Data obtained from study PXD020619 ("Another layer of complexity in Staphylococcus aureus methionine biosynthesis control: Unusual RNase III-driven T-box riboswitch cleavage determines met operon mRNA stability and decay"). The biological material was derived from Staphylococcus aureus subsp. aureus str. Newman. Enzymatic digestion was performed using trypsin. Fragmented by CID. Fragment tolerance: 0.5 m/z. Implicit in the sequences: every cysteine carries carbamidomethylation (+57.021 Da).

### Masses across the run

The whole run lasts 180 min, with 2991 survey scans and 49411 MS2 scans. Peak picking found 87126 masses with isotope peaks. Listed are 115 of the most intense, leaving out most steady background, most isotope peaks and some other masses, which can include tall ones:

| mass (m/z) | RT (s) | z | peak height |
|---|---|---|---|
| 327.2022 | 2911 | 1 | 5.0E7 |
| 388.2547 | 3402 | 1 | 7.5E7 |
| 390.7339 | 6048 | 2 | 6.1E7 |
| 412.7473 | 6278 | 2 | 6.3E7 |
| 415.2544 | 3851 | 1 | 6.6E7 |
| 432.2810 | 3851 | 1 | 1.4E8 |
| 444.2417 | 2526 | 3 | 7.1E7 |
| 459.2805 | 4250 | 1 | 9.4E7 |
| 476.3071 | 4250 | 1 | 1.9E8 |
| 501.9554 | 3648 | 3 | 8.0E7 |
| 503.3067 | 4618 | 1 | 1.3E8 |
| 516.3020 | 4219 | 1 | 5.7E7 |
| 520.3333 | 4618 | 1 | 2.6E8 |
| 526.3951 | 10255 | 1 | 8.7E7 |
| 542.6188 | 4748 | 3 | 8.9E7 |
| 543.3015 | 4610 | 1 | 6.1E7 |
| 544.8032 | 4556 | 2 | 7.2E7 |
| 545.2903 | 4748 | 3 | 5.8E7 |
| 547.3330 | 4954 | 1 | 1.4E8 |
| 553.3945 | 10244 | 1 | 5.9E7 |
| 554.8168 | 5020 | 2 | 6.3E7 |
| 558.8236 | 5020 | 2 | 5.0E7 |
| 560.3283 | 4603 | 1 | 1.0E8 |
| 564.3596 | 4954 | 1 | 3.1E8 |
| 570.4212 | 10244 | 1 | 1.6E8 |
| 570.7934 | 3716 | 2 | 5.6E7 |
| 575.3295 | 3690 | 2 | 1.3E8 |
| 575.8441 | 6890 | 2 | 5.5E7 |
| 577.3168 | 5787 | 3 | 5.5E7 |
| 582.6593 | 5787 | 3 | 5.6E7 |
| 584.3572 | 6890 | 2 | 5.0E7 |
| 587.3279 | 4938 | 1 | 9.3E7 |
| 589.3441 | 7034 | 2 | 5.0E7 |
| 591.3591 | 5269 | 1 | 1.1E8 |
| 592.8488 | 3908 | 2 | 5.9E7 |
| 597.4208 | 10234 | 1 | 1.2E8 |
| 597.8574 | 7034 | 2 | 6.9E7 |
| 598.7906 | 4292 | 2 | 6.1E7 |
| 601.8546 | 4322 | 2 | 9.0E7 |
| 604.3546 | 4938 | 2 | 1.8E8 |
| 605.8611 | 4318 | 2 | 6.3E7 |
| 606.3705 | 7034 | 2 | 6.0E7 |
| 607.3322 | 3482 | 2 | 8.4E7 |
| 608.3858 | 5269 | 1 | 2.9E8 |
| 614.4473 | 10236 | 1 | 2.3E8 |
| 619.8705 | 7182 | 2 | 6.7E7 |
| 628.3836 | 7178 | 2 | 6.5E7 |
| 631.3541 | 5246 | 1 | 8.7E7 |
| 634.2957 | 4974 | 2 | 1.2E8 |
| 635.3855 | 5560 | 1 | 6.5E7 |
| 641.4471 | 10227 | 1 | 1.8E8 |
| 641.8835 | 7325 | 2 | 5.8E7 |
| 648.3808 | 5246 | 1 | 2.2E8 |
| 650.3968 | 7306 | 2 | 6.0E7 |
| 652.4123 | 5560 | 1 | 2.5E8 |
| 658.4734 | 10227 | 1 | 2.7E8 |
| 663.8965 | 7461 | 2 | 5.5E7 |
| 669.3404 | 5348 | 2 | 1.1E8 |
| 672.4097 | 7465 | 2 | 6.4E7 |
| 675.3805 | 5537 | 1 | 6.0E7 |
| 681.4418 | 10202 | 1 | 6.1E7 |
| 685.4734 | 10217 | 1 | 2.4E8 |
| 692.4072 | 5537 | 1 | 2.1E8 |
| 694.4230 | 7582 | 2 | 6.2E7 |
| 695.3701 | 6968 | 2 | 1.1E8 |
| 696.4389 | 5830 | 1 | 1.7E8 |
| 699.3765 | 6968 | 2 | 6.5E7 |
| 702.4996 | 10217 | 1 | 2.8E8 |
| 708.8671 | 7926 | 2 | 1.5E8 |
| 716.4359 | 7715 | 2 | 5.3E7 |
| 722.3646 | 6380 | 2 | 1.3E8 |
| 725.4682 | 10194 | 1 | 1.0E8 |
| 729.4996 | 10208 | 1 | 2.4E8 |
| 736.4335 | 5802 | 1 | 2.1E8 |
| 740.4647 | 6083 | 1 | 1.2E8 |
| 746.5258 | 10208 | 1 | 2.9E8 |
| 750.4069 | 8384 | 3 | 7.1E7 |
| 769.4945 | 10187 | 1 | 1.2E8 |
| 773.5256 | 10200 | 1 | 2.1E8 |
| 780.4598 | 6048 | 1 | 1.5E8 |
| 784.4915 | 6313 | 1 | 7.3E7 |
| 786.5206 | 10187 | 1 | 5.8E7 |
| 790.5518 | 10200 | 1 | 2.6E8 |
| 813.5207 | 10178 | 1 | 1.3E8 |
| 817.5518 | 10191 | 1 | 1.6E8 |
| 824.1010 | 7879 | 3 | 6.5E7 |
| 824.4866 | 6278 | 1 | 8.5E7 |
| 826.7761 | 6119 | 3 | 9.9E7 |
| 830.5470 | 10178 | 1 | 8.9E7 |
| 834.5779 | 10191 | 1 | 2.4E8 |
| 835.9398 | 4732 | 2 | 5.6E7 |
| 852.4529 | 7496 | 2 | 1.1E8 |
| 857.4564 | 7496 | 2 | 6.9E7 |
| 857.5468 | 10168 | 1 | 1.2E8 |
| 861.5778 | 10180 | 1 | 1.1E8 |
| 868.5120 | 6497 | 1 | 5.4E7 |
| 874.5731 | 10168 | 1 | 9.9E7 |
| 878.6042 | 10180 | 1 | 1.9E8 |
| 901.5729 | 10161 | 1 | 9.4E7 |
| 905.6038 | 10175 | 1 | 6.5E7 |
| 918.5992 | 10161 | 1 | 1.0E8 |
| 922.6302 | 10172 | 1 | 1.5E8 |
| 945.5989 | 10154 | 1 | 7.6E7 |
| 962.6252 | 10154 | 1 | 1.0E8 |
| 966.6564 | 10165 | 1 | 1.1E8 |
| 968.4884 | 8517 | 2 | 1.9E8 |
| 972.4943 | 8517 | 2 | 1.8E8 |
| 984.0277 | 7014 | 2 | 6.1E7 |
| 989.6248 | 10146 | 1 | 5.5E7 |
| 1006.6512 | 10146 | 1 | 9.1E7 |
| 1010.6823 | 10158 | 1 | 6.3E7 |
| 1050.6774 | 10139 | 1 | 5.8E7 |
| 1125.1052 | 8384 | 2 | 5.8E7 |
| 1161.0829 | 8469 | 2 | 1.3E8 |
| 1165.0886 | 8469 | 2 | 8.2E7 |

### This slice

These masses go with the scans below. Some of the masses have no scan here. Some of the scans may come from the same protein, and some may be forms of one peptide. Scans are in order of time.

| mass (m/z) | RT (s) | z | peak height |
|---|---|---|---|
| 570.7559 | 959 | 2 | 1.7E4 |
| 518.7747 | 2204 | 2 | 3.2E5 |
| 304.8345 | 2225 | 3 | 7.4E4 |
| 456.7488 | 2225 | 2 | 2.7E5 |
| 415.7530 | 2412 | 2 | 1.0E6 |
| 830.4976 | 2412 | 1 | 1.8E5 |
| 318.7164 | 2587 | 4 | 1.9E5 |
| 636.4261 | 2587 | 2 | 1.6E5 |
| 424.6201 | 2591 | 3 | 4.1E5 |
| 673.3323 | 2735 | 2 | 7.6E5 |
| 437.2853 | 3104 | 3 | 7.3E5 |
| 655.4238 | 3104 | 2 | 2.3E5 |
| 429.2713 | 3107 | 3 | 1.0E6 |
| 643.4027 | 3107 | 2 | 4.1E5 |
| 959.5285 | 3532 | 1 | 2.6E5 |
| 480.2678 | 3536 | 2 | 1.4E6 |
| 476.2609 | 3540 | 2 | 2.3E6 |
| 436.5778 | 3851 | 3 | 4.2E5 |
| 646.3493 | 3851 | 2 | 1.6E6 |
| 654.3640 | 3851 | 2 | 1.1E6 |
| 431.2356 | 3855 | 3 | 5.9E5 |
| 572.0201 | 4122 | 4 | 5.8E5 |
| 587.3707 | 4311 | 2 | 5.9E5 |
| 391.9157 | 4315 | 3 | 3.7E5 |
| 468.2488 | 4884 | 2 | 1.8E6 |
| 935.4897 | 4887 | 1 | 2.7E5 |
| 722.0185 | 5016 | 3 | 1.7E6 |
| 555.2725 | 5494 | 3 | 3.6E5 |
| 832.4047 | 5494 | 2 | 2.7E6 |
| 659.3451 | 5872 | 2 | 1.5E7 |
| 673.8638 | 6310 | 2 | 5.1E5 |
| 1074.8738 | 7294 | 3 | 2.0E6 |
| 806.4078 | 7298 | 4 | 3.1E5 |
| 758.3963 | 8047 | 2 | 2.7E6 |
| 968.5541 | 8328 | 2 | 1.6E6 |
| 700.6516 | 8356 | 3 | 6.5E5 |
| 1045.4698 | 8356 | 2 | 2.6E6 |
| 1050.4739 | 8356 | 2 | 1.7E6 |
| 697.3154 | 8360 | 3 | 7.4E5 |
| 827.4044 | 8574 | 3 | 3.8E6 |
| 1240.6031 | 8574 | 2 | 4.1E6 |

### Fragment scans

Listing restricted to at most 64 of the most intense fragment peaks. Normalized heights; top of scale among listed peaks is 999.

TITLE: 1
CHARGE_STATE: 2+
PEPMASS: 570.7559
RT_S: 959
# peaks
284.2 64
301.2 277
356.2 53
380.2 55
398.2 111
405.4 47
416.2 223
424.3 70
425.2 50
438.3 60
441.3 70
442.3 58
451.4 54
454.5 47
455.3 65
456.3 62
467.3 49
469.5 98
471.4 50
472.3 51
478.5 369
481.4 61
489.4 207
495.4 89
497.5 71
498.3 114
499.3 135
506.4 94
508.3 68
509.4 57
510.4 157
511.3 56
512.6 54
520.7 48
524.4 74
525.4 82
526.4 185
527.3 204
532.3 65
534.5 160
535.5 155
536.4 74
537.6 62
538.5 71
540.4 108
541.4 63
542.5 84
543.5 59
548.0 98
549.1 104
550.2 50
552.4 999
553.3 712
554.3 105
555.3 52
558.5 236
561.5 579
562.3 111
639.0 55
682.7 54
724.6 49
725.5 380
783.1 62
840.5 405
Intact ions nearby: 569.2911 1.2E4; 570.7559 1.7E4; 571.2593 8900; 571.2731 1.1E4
Sequence: YHDPETNEK[Label:13C(6)15N(2)]
Probability: 0.99
Protein: Glycine--tRNA ligase (glyQS, A6QHA8)
Peak labels: 499.3 = y4, 725.5 = y6, 840.5 = y7, 489.4 = y8(2+), 301.2 = b2, 416.2 = b3, 481.4 = y4-18, 398.2 = b3-18 or y3, 561.5 = p-18(2+)

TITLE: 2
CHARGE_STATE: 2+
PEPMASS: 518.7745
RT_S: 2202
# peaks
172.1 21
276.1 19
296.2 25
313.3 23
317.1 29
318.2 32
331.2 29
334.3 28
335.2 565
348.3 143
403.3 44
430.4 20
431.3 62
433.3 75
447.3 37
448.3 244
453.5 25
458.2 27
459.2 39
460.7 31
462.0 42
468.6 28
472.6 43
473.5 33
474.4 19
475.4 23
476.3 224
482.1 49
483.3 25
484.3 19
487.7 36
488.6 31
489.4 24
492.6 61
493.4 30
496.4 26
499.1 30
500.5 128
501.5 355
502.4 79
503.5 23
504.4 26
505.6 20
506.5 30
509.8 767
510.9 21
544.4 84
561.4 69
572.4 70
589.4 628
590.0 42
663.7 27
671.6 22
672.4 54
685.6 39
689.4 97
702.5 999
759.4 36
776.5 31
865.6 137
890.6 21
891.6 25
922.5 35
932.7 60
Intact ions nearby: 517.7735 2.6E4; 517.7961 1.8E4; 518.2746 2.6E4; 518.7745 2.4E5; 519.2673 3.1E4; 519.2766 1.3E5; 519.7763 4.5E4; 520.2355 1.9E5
Sequence: NGYILQSNK
Probability: 0.99
Protein: Uncharacterized protein (NWMN_1739, A0A0H3KDJ8)
Peak labels: 348.3 = y3, 476.3 = y4, 589.4 = y5, 702.5 = y6, 865.6 = y7, 922.5 = y8, 172.1 = b2, 335.2 = b3, 448.3 = b4, 561.4 = b5, 689.4 = b6, 776.5 = b7, 890.6 = b8, 331.2 = y3-17, 458.2 = y4-18, 459.2 = y4-17, 572.4 = y5-17, 317.1 = b3-18, 318.2 = b3-17, 431.3 = b4-17, 544.4 = b5-17, 672.4 = b6-17, 759.4 = b7-17, 509.8 = p-18(2+)

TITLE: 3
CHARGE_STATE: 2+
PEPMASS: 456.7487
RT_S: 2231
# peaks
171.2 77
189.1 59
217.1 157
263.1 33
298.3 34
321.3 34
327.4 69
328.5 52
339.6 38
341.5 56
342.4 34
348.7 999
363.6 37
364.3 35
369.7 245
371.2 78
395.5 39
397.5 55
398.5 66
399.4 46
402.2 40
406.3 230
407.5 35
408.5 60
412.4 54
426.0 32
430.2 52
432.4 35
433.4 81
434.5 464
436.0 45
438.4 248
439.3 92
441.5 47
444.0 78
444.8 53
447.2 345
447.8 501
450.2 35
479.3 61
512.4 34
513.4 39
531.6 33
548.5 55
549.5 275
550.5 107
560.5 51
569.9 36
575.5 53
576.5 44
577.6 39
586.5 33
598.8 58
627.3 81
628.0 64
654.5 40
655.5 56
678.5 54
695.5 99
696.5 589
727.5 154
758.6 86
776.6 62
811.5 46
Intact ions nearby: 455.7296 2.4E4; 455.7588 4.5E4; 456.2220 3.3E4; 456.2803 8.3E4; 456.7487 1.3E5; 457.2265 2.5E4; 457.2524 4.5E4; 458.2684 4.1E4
Sequence: TDFDLR[Label:13C(6)15N(4)]K[Label:13C(6)15N(2)]
Probability: 0.99
Protein: Glycine--tRNA ligase (glyQS, A6QHA8)
Peak labels: 321.3 = y2, 434.5 = y3, 549.5 = y4, 696.5 = y5, 348.7 = y5(2+), 811.5 = y6, 406.3 = y6(2+), 217.1 = b2, 364.3 = b3, 479.3 = b4, 758.6 = b6, 678.5 = y5-18, 447.8 = p-18(2+), 550.5 = y4 M+1

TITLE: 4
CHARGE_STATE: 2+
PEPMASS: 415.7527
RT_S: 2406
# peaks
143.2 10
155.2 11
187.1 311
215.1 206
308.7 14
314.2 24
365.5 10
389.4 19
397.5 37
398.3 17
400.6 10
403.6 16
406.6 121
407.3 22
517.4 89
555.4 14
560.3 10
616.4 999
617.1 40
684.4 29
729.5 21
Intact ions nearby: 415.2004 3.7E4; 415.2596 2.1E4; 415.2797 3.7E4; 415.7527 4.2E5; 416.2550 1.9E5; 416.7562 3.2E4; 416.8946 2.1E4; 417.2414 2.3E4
Sequence: TLVQIEK
Probability: 0.99
Protein: Uncharacterized protein (NWMN_1739, A0A0H3KDJ8)
Peak labels: 517.4 = y4, 616.4 = y5, 729.5 = y6, 215.1 = b2, 314.2 = b3, 555.4 = b5, 684.4 = b6, 187.1 = a2, 406.6 = p-18(2+)

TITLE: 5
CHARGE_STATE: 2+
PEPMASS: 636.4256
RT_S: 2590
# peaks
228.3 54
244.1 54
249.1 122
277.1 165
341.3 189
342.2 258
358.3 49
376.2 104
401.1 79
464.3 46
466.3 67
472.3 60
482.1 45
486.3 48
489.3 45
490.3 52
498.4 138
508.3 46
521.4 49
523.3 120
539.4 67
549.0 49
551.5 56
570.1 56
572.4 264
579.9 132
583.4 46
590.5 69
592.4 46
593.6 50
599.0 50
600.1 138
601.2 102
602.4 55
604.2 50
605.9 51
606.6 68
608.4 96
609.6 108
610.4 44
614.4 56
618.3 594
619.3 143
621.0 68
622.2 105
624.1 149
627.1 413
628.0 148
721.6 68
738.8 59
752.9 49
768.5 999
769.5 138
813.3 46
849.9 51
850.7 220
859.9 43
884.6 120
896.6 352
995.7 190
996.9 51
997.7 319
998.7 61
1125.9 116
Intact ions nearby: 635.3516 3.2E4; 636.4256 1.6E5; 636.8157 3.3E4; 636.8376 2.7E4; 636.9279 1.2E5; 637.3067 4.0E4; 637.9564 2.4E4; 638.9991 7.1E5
Sequence: LYVKPVLALKK
Probability: 0.99
Protein: Phosphoribosylformylglycinamidine cyclo-ligase (purM, A6QFS9)
Peak labels: 572.4 = y5, 768.5 = y7, 896.6 = y8, 995.7 = y9, 498.4 = y9(2+), 579.9 = y10(2+), 277.1 = b2, 376.2 = b3, 813.3 = b7, 884.6 = b8, 997.7 = b9, 1125.9 = b10, 358.3 = b3-18, 486.3 = b4-18, 583.4 = b5-18, 249.1 = a2, 627.1 = p-18(2+), 769.5 = y7 M+1, 996.9 = y9 M+1, 998.7 = b9 M+1

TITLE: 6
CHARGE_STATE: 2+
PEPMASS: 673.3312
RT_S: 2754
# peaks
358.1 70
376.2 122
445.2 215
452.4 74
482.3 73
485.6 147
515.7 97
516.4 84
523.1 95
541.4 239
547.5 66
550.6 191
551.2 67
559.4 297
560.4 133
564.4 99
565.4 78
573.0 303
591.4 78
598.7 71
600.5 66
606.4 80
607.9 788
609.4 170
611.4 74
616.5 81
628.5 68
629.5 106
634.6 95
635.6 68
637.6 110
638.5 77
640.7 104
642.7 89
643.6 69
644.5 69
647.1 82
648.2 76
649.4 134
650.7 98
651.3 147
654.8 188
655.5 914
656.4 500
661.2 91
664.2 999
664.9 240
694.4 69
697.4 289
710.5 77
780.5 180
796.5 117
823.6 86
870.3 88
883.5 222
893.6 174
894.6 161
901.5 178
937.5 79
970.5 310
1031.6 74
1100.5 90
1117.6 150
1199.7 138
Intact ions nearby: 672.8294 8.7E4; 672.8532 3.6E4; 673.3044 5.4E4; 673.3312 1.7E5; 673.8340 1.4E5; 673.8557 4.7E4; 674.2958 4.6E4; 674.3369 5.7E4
Sequence: MPFSSVHDAQVK
Probability: 0.99
Protein: Uncharacterized protein (NWMN_2376, A0A0H3KIR9)
Peak labels: 560.4 = y5, 697.4 = y6, 796.5 = y7, 970.5 = y9, 1117.6 = y10, 559.4 = y10(2+), 607.9 = y11(2+), 376.2 = b3, 649.4 = b6, 901.5 = b8, 1100.5 = b10, 1199.7 = b11, 600.5 = b11(2+), 358.1 = b3-18, 445.2 = b4-18, 883.5 = y8 or b8-18, 664.2 = p-18(2+)

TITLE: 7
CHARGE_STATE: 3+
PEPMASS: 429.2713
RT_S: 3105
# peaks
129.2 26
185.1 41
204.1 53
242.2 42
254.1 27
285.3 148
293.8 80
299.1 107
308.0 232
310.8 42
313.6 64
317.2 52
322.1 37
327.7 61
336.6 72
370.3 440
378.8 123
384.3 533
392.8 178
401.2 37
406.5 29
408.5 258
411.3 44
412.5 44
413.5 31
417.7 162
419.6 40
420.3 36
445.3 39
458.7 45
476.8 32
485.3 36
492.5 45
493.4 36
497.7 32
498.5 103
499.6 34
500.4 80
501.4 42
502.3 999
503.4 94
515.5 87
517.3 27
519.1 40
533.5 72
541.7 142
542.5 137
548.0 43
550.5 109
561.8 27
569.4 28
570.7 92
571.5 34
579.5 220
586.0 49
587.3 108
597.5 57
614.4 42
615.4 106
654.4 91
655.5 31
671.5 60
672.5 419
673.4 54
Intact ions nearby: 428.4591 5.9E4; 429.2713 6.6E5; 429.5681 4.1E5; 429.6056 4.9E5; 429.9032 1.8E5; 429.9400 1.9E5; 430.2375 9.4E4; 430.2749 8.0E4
Sequence: KKLPFGIGQIGK
Probability: 0.99
Protein: Glycine--tRNA ligase (glyQS, A6QHA8)
Peak labels: 204.1 = y2, 317.2 = y3, 445.3 = y4, 502.3 = y5, 615.4 = y6, 672.5 = y7, 515.5 = y10(2+), 579.5 = y11(2+), 370.3 = b3, 614.4 = b5, 671.5 = b6, 392.8 = b7(2+), 541.7 = b10(2+), 570.7 = b11(2+), 308.0 = b5(2+) or y6(2+), 503.4 = y5 M+1, 673.4 = y7 M+1

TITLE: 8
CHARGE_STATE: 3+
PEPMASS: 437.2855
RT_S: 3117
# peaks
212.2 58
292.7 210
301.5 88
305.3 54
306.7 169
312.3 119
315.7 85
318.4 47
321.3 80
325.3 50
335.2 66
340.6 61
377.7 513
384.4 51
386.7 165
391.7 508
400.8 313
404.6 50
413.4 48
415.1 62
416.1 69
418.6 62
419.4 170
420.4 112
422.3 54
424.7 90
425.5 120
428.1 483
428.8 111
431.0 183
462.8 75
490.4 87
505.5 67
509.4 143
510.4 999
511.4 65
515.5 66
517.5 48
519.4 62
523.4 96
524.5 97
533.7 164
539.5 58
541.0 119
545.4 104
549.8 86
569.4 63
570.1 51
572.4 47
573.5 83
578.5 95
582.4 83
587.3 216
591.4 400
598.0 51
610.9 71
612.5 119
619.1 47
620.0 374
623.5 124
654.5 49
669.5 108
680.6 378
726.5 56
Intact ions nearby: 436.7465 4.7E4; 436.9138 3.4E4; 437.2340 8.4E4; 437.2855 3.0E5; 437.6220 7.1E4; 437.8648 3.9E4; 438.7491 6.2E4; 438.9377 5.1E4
Sequence: K[Label:13C(6)15N(2)]K[Label:13C(6)15N(2)]LPFGIGQIGK[Label:13C(6)15N(2)]
Probability: 0.99
Protein: Glycine--tRNA ligase (glyQS, A6QHA8)
Peak labels: 212.2 = y2, 325.3 = y3, 510.4 = y5, 623.5 = y6, 312.3 = y6(2+), 680.6 = y7, 519.4 = y10(2+), 400.8 = b7(2+), 578.5 = b11(2+), 612.5 = b5-18, 511.4 = y5 M+1

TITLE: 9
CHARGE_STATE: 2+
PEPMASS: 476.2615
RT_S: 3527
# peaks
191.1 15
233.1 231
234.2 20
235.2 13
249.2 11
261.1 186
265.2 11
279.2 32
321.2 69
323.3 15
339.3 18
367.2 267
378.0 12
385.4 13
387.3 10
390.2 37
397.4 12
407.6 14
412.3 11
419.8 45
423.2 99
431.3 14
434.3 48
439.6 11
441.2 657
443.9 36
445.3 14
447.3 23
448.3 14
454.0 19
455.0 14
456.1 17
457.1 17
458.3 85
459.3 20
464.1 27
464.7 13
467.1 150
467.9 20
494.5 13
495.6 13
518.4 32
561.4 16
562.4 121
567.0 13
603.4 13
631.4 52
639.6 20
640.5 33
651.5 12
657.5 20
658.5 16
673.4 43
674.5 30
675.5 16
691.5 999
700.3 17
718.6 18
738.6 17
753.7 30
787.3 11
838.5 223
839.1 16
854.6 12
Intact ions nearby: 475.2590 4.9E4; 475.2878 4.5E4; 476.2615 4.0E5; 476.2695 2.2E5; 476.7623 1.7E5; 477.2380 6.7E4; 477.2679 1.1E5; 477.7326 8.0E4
Sequence: IFEQLSSK
Probability: 0.99
Protein: Glycine--tRNA ligase (glyQS, A6QHA8)
Peak labels: 234.2 = y2, 321.2 = y3, 434.3 = y4, 562.4 = y5, 691.5 = y6, 838.5 = y7, 419.8 = y7(2+), 261.1 = b2, 390.2 = b3, 518.4 = b4, 631.4 = b5, 673.4 = y6-18, 233.1 = a2, 467.1 = p-18(2+)

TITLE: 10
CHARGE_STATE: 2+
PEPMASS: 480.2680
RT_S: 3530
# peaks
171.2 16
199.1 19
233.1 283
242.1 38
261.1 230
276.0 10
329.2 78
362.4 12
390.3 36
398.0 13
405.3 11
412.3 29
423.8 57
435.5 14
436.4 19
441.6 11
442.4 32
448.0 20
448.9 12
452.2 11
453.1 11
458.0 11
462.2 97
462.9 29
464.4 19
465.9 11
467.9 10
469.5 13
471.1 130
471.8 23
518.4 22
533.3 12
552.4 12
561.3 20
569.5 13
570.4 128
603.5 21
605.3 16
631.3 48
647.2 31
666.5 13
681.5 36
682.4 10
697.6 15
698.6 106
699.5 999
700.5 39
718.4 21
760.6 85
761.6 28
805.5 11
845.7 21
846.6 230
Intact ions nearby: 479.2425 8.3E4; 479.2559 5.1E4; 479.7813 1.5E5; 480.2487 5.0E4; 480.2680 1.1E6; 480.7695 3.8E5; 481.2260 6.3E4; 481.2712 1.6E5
Against scan 9, the neutral mass is about 8.01 Da heavier. The peaks in common include that scan's b2, b3, b4 and b5. Moved by the same mass: scan 9's y2 to 242.1, y3 to 329.2, y4 to 442.4, y5 to 570.4, y6 to 699.5.
Sequence: IFEQLSSK[Label:13C(6)15N(2)]
Probability: 0.99
Protein: Glycine--tRNA ligase (glyQS, A6QHA8)
Peak labels: 242.1 = y2, 329.2 = y3, 442.4 = y4, 570.4 = y5, 699.5 = y6, 846.6 = y7, 423.8 = y7(2+), 261.1 = b2, 390.3 = b3, 518.4 = b4, 631.3 = b5, 718.4 = b6, 681.5 = y6-18, 233.1 = a2, 471.1 = p-18(2+)

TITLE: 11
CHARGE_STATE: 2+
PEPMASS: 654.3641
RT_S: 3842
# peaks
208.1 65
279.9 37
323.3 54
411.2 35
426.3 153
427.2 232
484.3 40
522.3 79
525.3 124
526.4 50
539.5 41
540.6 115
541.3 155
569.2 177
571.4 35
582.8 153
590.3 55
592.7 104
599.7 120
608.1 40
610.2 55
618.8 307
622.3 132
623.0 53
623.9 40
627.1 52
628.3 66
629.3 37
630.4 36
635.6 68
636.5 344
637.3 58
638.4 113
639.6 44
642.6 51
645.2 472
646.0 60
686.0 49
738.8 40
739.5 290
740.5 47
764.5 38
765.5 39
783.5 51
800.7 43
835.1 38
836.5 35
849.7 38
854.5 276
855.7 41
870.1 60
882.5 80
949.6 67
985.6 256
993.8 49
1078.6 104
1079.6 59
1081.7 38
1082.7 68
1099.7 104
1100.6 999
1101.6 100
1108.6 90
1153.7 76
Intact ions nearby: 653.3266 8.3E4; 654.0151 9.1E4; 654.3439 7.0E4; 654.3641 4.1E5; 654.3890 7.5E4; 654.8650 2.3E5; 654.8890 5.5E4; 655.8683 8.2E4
Sequence: AK[Label:13C(6)15N(2)]DMDTIVSLAK[Label:13C(6)15N(2)]
Probability: 0.99
Protein: Glycine--tRNA ligase (glyQS, A6QHA8)
Peak labels: 426.3 = y4, 525.3 = y5, 638.4 = y6, 739.5 = y7, 854.5 = y8, 985.6 = y9, 1100.6 = y10, 618.8 = y11(2+), 323.3 = b3, 569.2 = b5, 783.5 = b7, 882.5 = b8, 1153.7 = b11, 836.5 = y8-18, 765.5 = b7-18, 541.3 = a5, 645.2 = p-18(2+), 526.4 = y5 M+1, 639.6 = y6 M+1, 740.5 = y7 M+1, 855.7 = y8 M+1, 1101.6 = y10 M+1

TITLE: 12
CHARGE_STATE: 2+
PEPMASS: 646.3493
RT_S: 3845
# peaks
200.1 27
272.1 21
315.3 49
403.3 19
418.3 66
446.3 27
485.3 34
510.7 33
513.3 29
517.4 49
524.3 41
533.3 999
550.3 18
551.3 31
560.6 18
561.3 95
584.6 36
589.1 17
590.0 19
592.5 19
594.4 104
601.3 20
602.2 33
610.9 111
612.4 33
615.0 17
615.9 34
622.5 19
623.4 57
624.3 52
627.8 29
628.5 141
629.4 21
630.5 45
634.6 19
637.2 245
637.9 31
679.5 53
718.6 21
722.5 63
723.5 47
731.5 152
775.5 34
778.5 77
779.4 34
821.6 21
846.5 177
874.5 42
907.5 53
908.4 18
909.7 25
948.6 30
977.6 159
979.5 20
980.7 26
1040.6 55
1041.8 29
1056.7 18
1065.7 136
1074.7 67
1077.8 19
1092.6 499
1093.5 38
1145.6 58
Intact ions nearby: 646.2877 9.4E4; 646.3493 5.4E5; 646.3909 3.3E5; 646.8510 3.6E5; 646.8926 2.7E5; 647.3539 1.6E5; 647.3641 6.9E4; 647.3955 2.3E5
Sequence: AKDMDTIVSLAK
Probability: 0.99
Protein: Glycine--tRNA ligase (glyQS, A6QHA8)
Peak labels: 517.4 = y5, 630.5 = y6, 731.5 = y7, 846.5 = y8, 977.6 = y9, 1092.6 = y10, 610.9 = y11(2+), 315.3 = b3, 446.3 = b4, 561.3 = b5, 775.5 = b7, 874.5 = b8, 1145.6 = b11, 612.4 = y6-18, 533.3 = a5, 637.2 = p-18(2+), 1093.5 = y10 M+1

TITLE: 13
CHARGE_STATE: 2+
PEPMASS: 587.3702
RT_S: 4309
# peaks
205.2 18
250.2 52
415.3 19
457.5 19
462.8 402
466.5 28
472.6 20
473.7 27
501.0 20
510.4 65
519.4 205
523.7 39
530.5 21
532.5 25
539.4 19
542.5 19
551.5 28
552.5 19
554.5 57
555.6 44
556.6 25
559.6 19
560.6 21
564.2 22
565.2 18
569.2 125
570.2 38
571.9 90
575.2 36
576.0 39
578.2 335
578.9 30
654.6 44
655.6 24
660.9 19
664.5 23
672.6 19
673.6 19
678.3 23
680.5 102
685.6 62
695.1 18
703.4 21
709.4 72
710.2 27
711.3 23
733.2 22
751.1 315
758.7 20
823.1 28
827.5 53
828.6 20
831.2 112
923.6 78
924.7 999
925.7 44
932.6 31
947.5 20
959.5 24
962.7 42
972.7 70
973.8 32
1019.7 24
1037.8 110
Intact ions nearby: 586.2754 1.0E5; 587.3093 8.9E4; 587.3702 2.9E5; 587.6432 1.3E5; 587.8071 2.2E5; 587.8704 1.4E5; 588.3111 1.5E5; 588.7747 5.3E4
Relative to scan 8, the neutral mass is about 136.11 Da lighter. The peaks in common include scan 8's y5, y7 and y10(2+).
Sequence: K[Label:13C(6)15N(2)]LPFGIGQIGK[Label:13C(6)15N(2)]
Probability: 0.99
Protein: Glycine--tRNA ligase (glyQS, A6QHA8)
Peak labels: 510.4 = y5, 680.5 = y7, 827.5 = y8, 924.7 = y9, 462.8 = y9(2+), 1037.8 = y10, 519.4 = y10(2+), 250.2 = b2, 551.5 = b5, 664.5 = b6, 962.7 = b9, 1019.7 = b10, 578.2 = p-18(2+), 828.6 = y8 M+1, 925.7 = y9 M+1

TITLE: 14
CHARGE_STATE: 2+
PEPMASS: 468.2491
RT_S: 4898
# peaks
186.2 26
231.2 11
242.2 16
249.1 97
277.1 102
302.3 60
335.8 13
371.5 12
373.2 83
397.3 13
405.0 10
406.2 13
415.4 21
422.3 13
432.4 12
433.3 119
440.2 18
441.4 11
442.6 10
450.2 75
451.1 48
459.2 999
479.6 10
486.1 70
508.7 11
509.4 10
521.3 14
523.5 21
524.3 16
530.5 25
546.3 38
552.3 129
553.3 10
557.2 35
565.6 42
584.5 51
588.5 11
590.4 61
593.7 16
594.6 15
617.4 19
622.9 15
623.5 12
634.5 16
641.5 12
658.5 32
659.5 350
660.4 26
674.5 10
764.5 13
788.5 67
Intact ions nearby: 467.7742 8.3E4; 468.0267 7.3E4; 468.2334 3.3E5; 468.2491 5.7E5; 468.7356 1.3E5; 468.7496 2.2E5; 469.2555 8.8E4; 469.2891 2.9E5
Sequence: QFNLMFK[Label:13C(6)15N(2)]
Probability: 0.95
Protein: Glycine--tRNA ligase (glyQS, A6QHA8)
Peak labels: 302.3 = y2, 433.3 = y3, 546.3 = y4, 415.4 = y3-18, 373.2 = b3-17, 459.2 = p-18(2+)

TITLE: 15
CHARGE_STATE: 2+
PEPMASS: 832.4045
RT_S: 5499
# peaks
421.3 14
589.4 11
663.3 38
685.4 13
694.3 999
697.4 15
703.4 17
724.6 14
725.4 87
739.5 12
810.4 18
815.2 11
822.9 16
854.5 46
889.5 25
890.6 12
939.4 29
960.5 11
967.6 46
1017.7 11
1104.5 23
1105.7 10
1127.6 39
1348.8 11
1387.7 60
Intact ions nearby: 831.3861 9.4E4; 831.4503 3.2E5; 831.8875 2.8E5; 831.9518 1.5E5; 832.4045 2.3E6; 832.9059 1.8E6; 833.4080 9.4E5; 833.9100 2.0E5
Sequence: YIPYCIEPSLGADR[Label:13C(6)15N(4)]
Probability: 0.90
Protein: Glycine--tRNA ligase (glyQS, A6QHA8)
Peak labels: 725.4 = y7, 854.5 = y8, 967.6 = y9, 1127.6 = y10, 1387.7 = y12, 694.3 = y12(2+), 810.4 = b6, 939.4 = b7

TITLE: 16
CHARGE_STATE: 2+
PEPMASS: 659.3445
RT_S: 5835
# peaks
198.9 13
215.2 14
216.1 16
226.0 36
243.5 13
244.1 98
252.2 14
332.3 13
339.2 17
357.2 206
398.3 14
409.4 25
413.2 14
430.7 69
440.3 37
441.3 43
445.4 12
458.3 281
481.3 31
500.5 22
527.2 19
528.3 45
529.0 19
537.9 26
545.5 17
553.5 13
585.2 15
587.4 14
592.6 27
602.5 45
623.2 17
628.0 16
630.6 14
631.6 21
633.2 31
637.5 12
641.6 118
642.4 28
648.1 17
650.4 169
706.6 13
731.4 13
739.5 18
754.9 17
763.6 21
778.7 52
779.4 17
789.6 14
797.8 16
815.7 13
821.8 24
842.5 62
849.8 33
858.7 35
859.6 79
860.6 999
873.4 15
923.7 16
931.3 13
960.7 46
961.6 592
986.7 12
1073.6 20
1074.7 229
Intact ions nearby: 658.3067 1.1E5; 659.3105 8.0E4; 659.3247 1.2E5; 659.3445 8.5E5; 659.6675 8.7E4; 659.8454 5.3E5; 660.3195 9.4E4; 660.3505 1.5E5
Sequence: NEITPGNFIFR[Label:13C(6)15N(4)]
Probability: 0.99
Protein: Glycine--tRNA ligase (glyQS, A6QHA8)
Peak labels: 592.6 = y4, 763.6 = y6, 860.6 = y7, 961.6 = y8, 481.3 = y8(2+), 1074.7 = y9, 537.9 = y9(2+), 602.5 = y10(2+), 244.1 = b2, 357.2 = b3, 458.3 = b4, 842.5 = y7-18, 226.0 = b2-18, 440.3 = b4-18, 441.3 = b4-17, 650.4 = p-18(2+)

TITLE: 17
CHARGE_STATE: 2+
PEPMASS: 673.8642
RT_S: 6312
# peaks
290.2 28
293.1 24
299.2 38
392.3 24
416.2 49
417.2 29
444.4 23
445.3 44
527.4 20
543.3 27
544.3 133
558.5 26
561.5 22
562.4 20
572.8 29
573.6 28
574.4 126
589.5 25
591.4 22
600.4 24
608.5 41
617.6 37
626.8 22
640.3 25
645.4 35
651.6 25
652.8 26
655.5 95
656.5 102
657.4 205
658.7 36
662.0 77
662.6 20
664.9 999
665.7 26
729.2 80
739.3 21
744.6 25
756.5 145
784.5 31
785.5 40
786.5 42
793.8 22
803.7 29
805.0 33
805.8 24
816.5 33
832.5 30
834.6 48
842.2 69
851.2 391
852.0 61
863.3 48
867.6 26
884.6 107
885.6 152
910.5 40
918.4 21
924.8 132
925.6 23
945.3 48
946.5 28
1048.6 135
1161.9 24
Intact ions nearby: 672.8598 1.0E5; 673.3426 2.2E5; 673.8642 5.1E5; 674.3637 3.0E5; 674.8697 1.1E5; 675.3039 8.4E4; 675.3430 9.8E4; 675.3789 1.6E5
Sequence: QGLYEVIQNFK[Label:13C(6)15N(2)]
Probability: 0.99
Protein: Uncharacterized protein (NWMN_1736, A0A0H3K974)
Peak labels: 416.2 = y3, 544.3 = y4, 657.4 = y5, 756.5 = y6, 885.6 = y7, 1048.6 = y8, 299.2 = b3, 591.4 = b5, 527.4 = y4-17, 867.6 = y7-18, 444.4 = b4-18, 445.3 = b4-17, 574.4 = b5-17, 785.5 = b7-18, 786.5 = b7-17, 664.9 = p-18(2+)

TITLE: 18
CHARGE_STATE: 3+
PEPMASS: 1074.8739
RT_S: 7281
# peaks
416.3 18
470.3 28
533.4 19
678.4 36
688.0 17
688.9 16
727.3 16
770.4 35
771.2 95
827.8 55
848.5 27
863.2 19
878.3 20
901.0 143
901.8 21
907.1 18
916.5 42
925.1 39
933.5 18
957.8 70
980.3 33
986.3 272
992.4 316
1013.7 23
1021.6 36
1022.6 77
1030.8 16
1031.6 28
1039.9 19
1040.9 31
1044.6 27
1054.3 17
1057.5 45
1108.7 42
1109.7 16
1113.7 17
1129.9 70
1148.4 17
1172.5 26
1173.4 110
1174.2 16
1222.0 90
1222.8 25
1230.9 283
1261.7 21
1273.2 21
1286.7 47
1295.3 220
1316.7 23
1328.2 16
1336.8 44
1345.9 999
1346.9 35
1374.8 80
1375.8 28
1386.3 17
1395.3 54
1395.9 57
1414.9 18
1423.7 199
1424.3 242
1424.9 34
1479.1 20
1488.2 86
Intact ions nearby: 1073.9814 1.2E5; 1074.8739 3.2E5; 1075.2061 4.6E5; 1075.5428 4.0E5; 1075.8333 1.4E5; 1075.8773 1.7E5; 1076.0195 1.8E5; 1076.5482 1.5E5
Sequence: TFQGVTEDSTNEIFLR[Label:13C(6)15N(4)]PETAQGIFVNYK[Label:13C(6)15N(2)]
Probability: 0.99
Protein: Glycine--tRNA ligase (glyQS, A6QHA8)
Peak labels: 678.4 = y5, 848.5 = y7, 1374.8 = y12, 771.2 = y13(2+), 901.0 = y15(2+), 957.8 = y16(2+), 1129.9 = y19(2+), 1173.4 = y20(2+), 1230.9 = y21(2+), 1295.3 = y22(2+), 1345.9 = y23(2+), 1395.3 = y24(2+), 1423.7 = y25(2+), 1488.2 = y26(2+), 992.4 = y26(3+), 925.1 = b16(2+), 1273.2 = b23(2+), 1336.8 = y23-18(2+), 986.3 = y26-18(3+), 1222.0 = y21-18(2+) or y21-17(2+), 1375.8 = y12 M+1

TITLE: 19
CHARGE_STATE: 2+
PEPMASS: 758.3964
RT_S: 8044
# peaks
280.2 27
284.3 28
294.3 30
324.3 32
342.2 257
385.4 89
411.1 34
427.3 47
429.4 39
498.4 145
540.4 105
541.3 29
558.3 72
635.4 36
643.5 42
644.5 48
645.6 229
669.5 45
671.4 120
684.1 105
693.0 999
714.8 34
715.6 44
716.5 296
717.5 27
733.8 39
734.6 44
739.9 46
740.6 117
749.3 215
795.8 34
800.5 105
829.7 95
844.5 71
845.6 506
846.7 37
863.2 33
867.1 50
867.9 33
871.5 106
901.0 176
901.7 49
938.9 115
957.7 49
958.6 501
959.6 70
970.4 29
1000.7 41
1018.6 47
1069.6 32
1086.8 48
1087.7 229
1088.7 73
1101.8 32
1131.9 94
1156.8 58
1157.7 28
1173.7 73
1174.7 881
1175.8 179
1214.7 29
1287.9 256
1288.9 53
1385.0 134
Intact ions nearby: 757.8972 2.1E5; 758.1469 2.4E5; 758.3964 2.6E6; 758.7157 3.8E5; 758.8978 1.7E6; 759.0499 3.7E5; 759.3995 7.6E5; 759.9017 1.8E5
Sequence: MPISELEAFLTEK[Label:13C(6)15N(2)]
Probability: 0.99
Protein: Glycine--tRNA ligase (glyQS, A6QHA8)
Peak labels: 284.3 = y2, 385.4 = y3, 498.4 = y4, 645.6 = y5, 716.5 = y6, 845.6 = y7, 958.6 = y8, 1087.7 = y9, 1174.7 = y10, 1287.9 = y11, 644.5 = y11(2+), 1385.0 = y12, 693.0 = y12(2+), 342.2 = b3, 429.4 = b4, 558.3 = b5, 671.4 = b6, 800.5 = b7, 871.5 = b8, 1018.6 = b9, 1069.6 = y9-18, 1156.8 = y10-18, 684.1 = y12-18(2+), 324.3 = b3-18, 540.4 = b5-18, 1000.7 = b9-18, 1214.7 = b11-18, 643.5 = a6, 749.3 = p-18(2+), 717.5 = y6 M+1, 846.7 = y7 M+1, 959.6 = y8 M+1, 1088.7 = y9 M+1, 1175.8 = y10 M+1, 1288.9 = y11 M+1

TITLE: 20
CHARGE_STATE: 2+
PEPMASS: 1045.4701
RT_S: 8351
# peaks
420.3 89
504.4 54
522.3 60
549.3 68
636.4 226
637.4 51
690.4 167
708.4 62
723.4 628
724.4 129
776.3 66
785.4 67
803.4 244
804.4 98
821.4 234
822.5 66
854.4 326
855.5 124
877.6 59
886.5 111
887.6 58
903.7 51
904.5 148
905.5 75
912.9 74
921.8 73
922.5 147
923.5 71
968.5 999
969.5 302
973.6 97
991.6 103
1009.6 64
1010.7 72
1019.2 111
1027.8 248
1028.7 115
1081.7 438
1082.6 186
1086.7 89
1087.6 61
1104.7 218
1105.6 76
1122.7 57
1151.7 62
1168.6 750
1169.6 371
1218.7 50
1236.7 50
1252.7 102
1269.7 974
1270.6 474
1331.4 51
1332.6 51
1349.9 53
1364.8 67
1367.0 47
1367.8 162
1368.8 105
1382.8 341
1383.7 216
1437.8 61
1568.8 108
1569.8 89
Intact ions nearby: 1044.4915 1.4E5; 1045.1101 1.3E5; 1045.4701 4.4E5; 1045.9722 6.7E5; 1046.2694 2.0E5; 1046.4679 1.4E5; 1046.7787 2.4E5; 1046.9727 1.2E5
Sequence: TFASDWLTSLNMSSENMR
Probability: 0.99
Protein: Glycine--tRNA ligase (glyQS, A6QHA8)
Peak labels: 420.3 = y3, 549.3 = y4, 636.4 = y5, 723.4 = y6, 854.4 = y7, 968.5 = y8, 1081.7 = y9, 1168.6 = y10, 1269.7 = y11, 1382.8 = y12, 1568.8 = y13, 522.3 = b5, 708.4 = b6, 821.4 = b7, 922.5 = b8, 1009.6 = b9, 1122.7 = b10, 1236.7 = b11, 1367.8 = b12, 1151.7 = y10-17, 1252.7 = y11-17, 1364.8 = y12-18, 504.4 = b5-18, 690.4 = b6-18, 803.4 = b7-18, 904.5 = b8-18, 991.6 = b9-18, 1104.7 = b10-18, 1218.7 = b11-18, 1349.9 = b12-18, 1437.8 = b13-17, 637.4 = y5 M+1, 724.4 = y6 M+1, 804.4 = b7-18 M+1, 822.5 = b7 M+1, 855.5 = y7 M+1, 923.5 = b8 M+1, 969.5 = y8 M+1, 1082.6 = y9 M+1, 1105.6 = b10-18 M+1, 1169.6 = y10 M+1, 1270.6 = y11 M+1, 1368.8 = b12 M+1, 1383.7 = y12 M+1, 1569.8 = y13 M+1

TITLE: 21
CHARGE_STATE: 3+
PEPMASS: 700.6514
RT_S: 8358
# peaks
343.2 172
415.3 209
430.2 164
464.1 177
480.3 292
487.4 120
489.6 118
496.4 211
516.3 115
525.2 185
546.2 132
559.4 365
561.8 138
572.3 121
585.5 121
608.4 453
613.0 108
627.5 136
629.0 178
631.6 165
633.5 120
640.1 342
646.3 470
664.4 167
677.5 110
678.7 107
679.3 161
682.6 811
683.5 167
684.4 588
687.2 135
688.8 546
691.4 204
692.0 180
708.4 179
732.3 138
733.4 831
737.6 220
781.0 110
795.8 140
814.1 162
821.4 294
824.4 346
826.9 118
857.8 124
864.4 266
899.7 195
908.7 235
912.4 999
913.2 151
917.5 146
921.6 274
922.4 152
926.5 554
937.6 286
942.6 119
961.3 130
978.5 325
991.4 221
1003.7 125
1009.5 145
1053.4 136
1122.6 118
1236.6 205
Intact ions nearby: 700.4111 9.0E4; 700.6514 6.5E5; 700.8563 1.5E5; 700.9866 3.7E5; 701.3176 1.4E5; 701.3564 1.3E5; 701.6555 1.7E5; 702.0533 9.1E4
Compared with scan 20, this peptide measures about 10.01 Da heavier. Recurring here: scan 20's b6, b7, b9, b10 and b11. Moved by the same mass: scan 20's y3 to 430.2, y4 to 559.4, y5 to 646.3, y6 to 733.4, y7 to 864.4.
Sequence: TFASDWLTSLNMSSENMR[Label:13C(6)15N(4)]
Probability: 0.99
Protein: Glycine--tRNA ligase (glyQS, A6QHA8)
Peak labels: 430.2 = y3, 559.4 = y4, 646.3 = y5, 733.4 = y6, 864.4 = y7, 978.5 = y8, 640.1 = y11(2+), 926.5 = y16(2+), 708.4 = b6, 821.4 = b7, 1009.5 = b9, 1122.6 = b10, 561.8 = b10(2+), 1236.6 = b11, 684.4 = b12(2+), 496.4 = b9-18(2+), 826.9 = b15-18(2+)

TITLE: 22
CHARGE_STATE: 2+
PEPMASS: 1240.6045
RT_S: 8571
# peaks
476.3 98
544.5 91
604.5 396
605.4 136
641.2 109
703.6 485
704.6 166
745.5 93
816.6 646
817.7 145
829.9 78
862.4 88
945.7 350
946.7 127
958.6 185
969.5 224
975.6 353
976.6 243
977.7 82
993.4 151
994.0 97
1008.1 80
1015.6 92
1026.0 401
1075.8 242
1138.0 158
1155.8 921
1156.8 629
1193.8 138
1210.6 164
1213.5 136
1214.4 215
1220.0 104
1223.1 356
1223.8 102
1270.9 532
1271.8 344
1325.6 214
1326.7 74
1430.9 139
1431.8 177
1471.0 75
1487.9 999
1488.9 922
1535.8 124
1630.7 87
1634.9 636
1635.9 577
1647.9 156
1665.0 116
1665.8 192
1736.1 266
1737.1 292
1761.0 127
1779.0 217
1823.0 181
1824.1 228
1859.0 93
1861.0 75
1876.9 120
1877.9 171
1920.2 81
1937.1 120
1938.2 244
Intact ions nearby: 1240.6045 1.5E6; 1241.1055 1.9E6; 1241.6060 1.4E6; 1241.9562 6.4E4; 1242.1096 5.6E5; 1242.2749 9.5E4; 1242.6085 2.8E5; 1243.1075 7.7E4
Sequence: DSEVLNSTFGCDPLEIVQTISR
Probability: 0.99
Protein: Uncharacterized protein (NWMN_1739, A0A0H3KDJ8)
Peak labels: 476.3 = y4, 604.5 = y5, 703.6 = y6, 816.6 = y7, 945.7 = y8, 1155.8 = y10, 1270.9 = y11, 1430.9 = y12, 1487.9 = y13, 1634.9 = y14, 1736.1 = y15, 1823.0 = y16, 1937.1 = y17, 1026.0 = y18(2+), 544.5 = b5, 745.5 = b7, 1210.6 = b11, 1325.6 = b12, 1535.8 = b14, 1665.0 = b15, 1876.9 = b17, 1471.0 = y13-17, 975.6 = b9-18, 1647.9 = b15-17, 1859.0 = b17-18, 605.4 = y5 M+1, 704.6 = y6 M+1, 817.7 = y7 M+1, 946.7 = y8 M+1, 1156.8 = y10 M+1, 1271.8 = y11 M+1, 1326.7 = b12 M+1, 1488.9 = y13 M+1, 1635.9 = y14 M+1, 1737.1 = y15 M+1, 1824.1 = y16 M+1, 1877.9 = b17 M+1

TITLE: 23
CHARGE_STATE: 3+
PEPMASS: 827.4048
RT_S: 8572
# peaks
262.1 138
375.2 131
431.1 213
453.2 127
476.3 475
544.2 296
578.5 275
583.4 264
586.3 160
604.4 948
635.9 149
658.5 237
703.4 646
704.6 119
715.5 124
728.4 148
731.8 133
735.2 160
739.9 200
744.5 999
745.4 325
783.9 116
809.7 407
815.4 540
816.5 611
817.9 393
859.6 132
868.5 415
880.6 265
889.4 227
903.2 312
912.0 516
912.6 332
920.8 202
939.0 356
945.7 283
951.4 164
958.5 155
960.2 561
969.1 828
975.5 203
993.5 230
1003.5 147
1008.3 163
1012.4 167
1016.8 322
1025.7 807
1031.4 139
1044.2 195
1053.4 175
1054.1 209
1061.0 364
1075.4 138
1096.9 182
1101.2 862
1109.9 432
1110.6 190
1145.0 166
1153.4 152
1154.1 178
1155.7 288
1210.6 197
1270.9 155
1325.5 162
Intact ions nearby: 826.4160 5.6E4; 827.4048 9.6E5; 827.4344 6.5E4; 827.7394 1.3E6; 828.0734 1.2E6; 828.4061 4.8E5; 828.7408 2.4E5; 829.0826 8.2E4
Same neutral mass as scan 22, at another charge and at about the same time. The peaks in common include scan 22's b12, y4, y5, y6, y7, y8, y10 and y18(2+).
Sequence: DSEVLNSTFGCDPLEIVQTISR
Probability: 0.99
Protein: Uncharacterized protein (NWMN_1739, A0A0H3KDJ8)
Peak labels: 262.1 = y2, 375.2 = y3, 476.3 = y4, 604.4 = y5, 703.4 = y6, 816.5 = y7, 945.7 = y8, 1155.7 = y10, 578.5 = y10(2+), 635.9 = y11(2+), 744.5 = y13(2+), 817.9 = y14(2+), 868.5 = y15(2+), 912.0 = y16(2+), 969.1 = y17(2+), 1025.7 = y18(2+), 1075.4 = y19(2+), 431.1 = b4, 544.2 = b5, 658.5 = b6, 993.5 = b9, 1210.6 = b11, 1325.5 = b12, 889.4 = b16(2+), 939.0 = b17(2+), 1003.5 = b18(2+), 1053.4 = b19(2+), 1109.9 = b20(2+), 586.3 = y5-18, 859.6 = y15-18(2+), 728.4 = b7-17, 975.5 = b9-18, 880.6 = b16-18(2+), 1101.2 = b20-18(2+)

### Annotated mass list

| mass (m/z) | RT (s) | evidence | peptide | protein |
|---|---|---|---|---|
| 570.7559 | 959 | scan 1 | YHDPETNEK[Label:13C(6)15N(2)] | glyQS |
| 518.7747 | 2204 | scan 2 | NGYILQSNK | Uncharacterized protein (A0A0H3KDJ8) |
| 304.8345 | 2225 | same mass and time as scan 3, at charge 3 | TDFDLR[Label:13C(6)15N(4)]K[Label:13C(6)15N(2)] | glyQS |
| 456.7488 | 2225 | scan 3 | TDFDLR[Label:13C(6)15N(4)]K[Label:13C(6)15N(2)] | glyQS |
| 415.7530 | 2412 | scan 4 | TLVQIEK | Uncharacterized protein (A0A0H3KDJ8) |
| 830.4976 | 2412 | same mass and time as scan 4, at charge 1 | TLVQIEK | Uncharacterized protein (A0A0H3KDJ8) |
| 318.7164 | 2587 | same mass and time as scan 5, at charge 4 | LYVKPVLALKK | purM |
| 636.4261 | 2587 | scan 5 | LYVKPVLALKK | purM |
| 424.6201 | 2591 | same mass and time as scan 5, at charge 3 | LYVKPVLALKK | purM |
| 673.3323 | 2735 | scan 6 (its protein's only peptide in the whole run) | MPFSSVHDAQVK | Uncharacterized protein (A0A0H3KIR9) (rests on one peptide) |
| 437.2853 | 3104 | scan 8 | K[Label:13C(6)15N(2)]K[Label:13C(6)15N(2)]LPFGIGQIGK[Label:13C(6)15N(2)] | glyQS |
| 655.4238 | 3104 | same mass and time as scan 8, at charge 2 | K[Label:13C(6)15N(2)]K[Label:13C(6)15N(2)]LPFGIGQIGK[Label:13C(6)15N(2)] | glyQS |
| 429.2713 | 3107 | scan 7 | KKLPFGIGQIGK | glyQS |
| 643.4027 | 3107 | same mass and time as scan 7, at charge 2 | KKLPFGIGQIGK | glyQS |
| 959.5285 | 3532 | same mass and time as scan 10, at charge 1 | IFEQLSSK[Label:13C(6)15N(2)] | glyQS |
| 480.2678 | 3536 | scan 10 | IFEQLSSK[Label:13C(6)15N(2)] | glyQS |
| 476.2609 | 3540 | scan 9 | IFEQLSSK | glyQS |
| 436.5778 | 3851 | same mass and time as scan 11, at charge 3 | AK[Label:13C(6)15N(2)]DMDTIVSLAK[Label:13C(6)15N(2)] | glyQS |
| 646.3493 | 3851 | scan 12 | AKDMDTIVSLAK | glyQS |
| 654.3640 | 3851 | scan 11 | AK[Label:13C(6)15N(2)]DMDTIVSLAK[Label:13C(6)15N(2)] | glyQS |
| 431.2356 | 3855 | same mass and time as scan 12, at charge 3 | AKDMDTIVSLAK | glyQS |
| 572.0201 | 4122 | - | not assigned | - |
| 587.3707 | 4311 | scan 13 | K[Label:13C(6)15N(2)]LPFGIGQIGK[Label:13C(6)15N(2)] | glyQS |
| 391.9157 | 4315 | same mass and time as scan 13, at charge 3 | K[Label:13C(6)15N(2)]LPFGIGQIGK[Label:13C(6)15N(2)] | glyQS |
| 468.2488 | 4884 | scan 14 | QFNLMFK[Label:13C(6)15N(2)] | glyQS |
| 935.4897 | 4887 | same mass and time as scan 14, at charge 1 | QFNLMFK[Label:13C(6)15N(2)] | glyQS |
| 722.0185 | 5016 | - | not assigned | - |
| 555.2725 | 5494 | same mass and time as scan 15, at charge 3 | YIPYCIEPSLGADR[Label:13C(6)15N(4)] | glyQS |
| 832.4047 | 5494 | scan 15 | YIPYCIEPSLGADR[Label:13C(6)15N(4)] | glyQS |
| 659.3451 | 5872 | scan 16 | NEITPGNFIFR[Label:13C(6)15N(4)] | glyQS |
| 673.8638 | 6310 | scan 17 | QGLYEVIQNFK[Label:13C(6)15N(2)] | Uncharacterized protein (A0A0H3K974) |
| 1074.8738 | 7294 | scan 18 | TFQGVTEDSTNEIFLR[Label:13C(6)15N(4)]PETAQGIFVNYK[Label:13C(6)15N(2)] | glyQS |
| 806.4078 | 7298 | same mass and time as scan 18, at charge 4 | TFQGVTEDSTNEIFLR[Label:13C(6)15N(4)]PETAQGIFVNYK[Label:13C(6)15N(2)] | glyQS |
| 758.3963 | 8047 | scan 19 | MPISELEAFLTEK[Label:13C(6)15N(2)] | glyQS |
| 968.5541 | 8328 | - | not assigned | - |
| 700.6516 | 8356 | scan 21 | TFASDWLTSLNMSSENMR[Label:13C(6)15N(4)] | glyQS |
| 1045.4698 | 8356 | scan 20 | TFASDWLTSLNMSSENMR | glyQS |
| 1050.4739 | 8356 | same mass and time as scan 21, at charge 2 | TFASDWLTSLNMSSENMR[Label:13C(6)15N(4)] | glyQS |
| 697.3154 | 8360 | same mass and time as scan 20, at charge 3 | TFASDWLTSLNMSSENMR | glyQS |
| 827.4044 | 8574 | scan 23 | DSEVLNSTFGCDPLEIVQTISR | Uncharacterized protein (A0A0H3KDJ8) |
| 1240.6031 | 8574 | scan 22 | DSEVLNSTFGCDPLEIVQTISR | Uncharacterized protein (A0A0H3KDJ8) |

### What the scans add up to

- Scans 1, 3, 7, 8, 9, 10, 11, 12, 13, 14, 15, 16, 18, 19, 20 and 21: 12 peptides of Glycine--tRNA ligase (glyQS, A6QHA8). These scans cover residues 2-13, 150-184, 192-203, 207-217, 244-261, 298-304, 315-337, 389-396 and 448-460 of its 463 residues.
- Scans 2, 4, 22 and 23: 3 peptides of Uncharacterized protein (NWMN_1739, A0A0H3KDJ8). These scans cover residues 38-44, 63-84 and 107-115 of its 154 residues.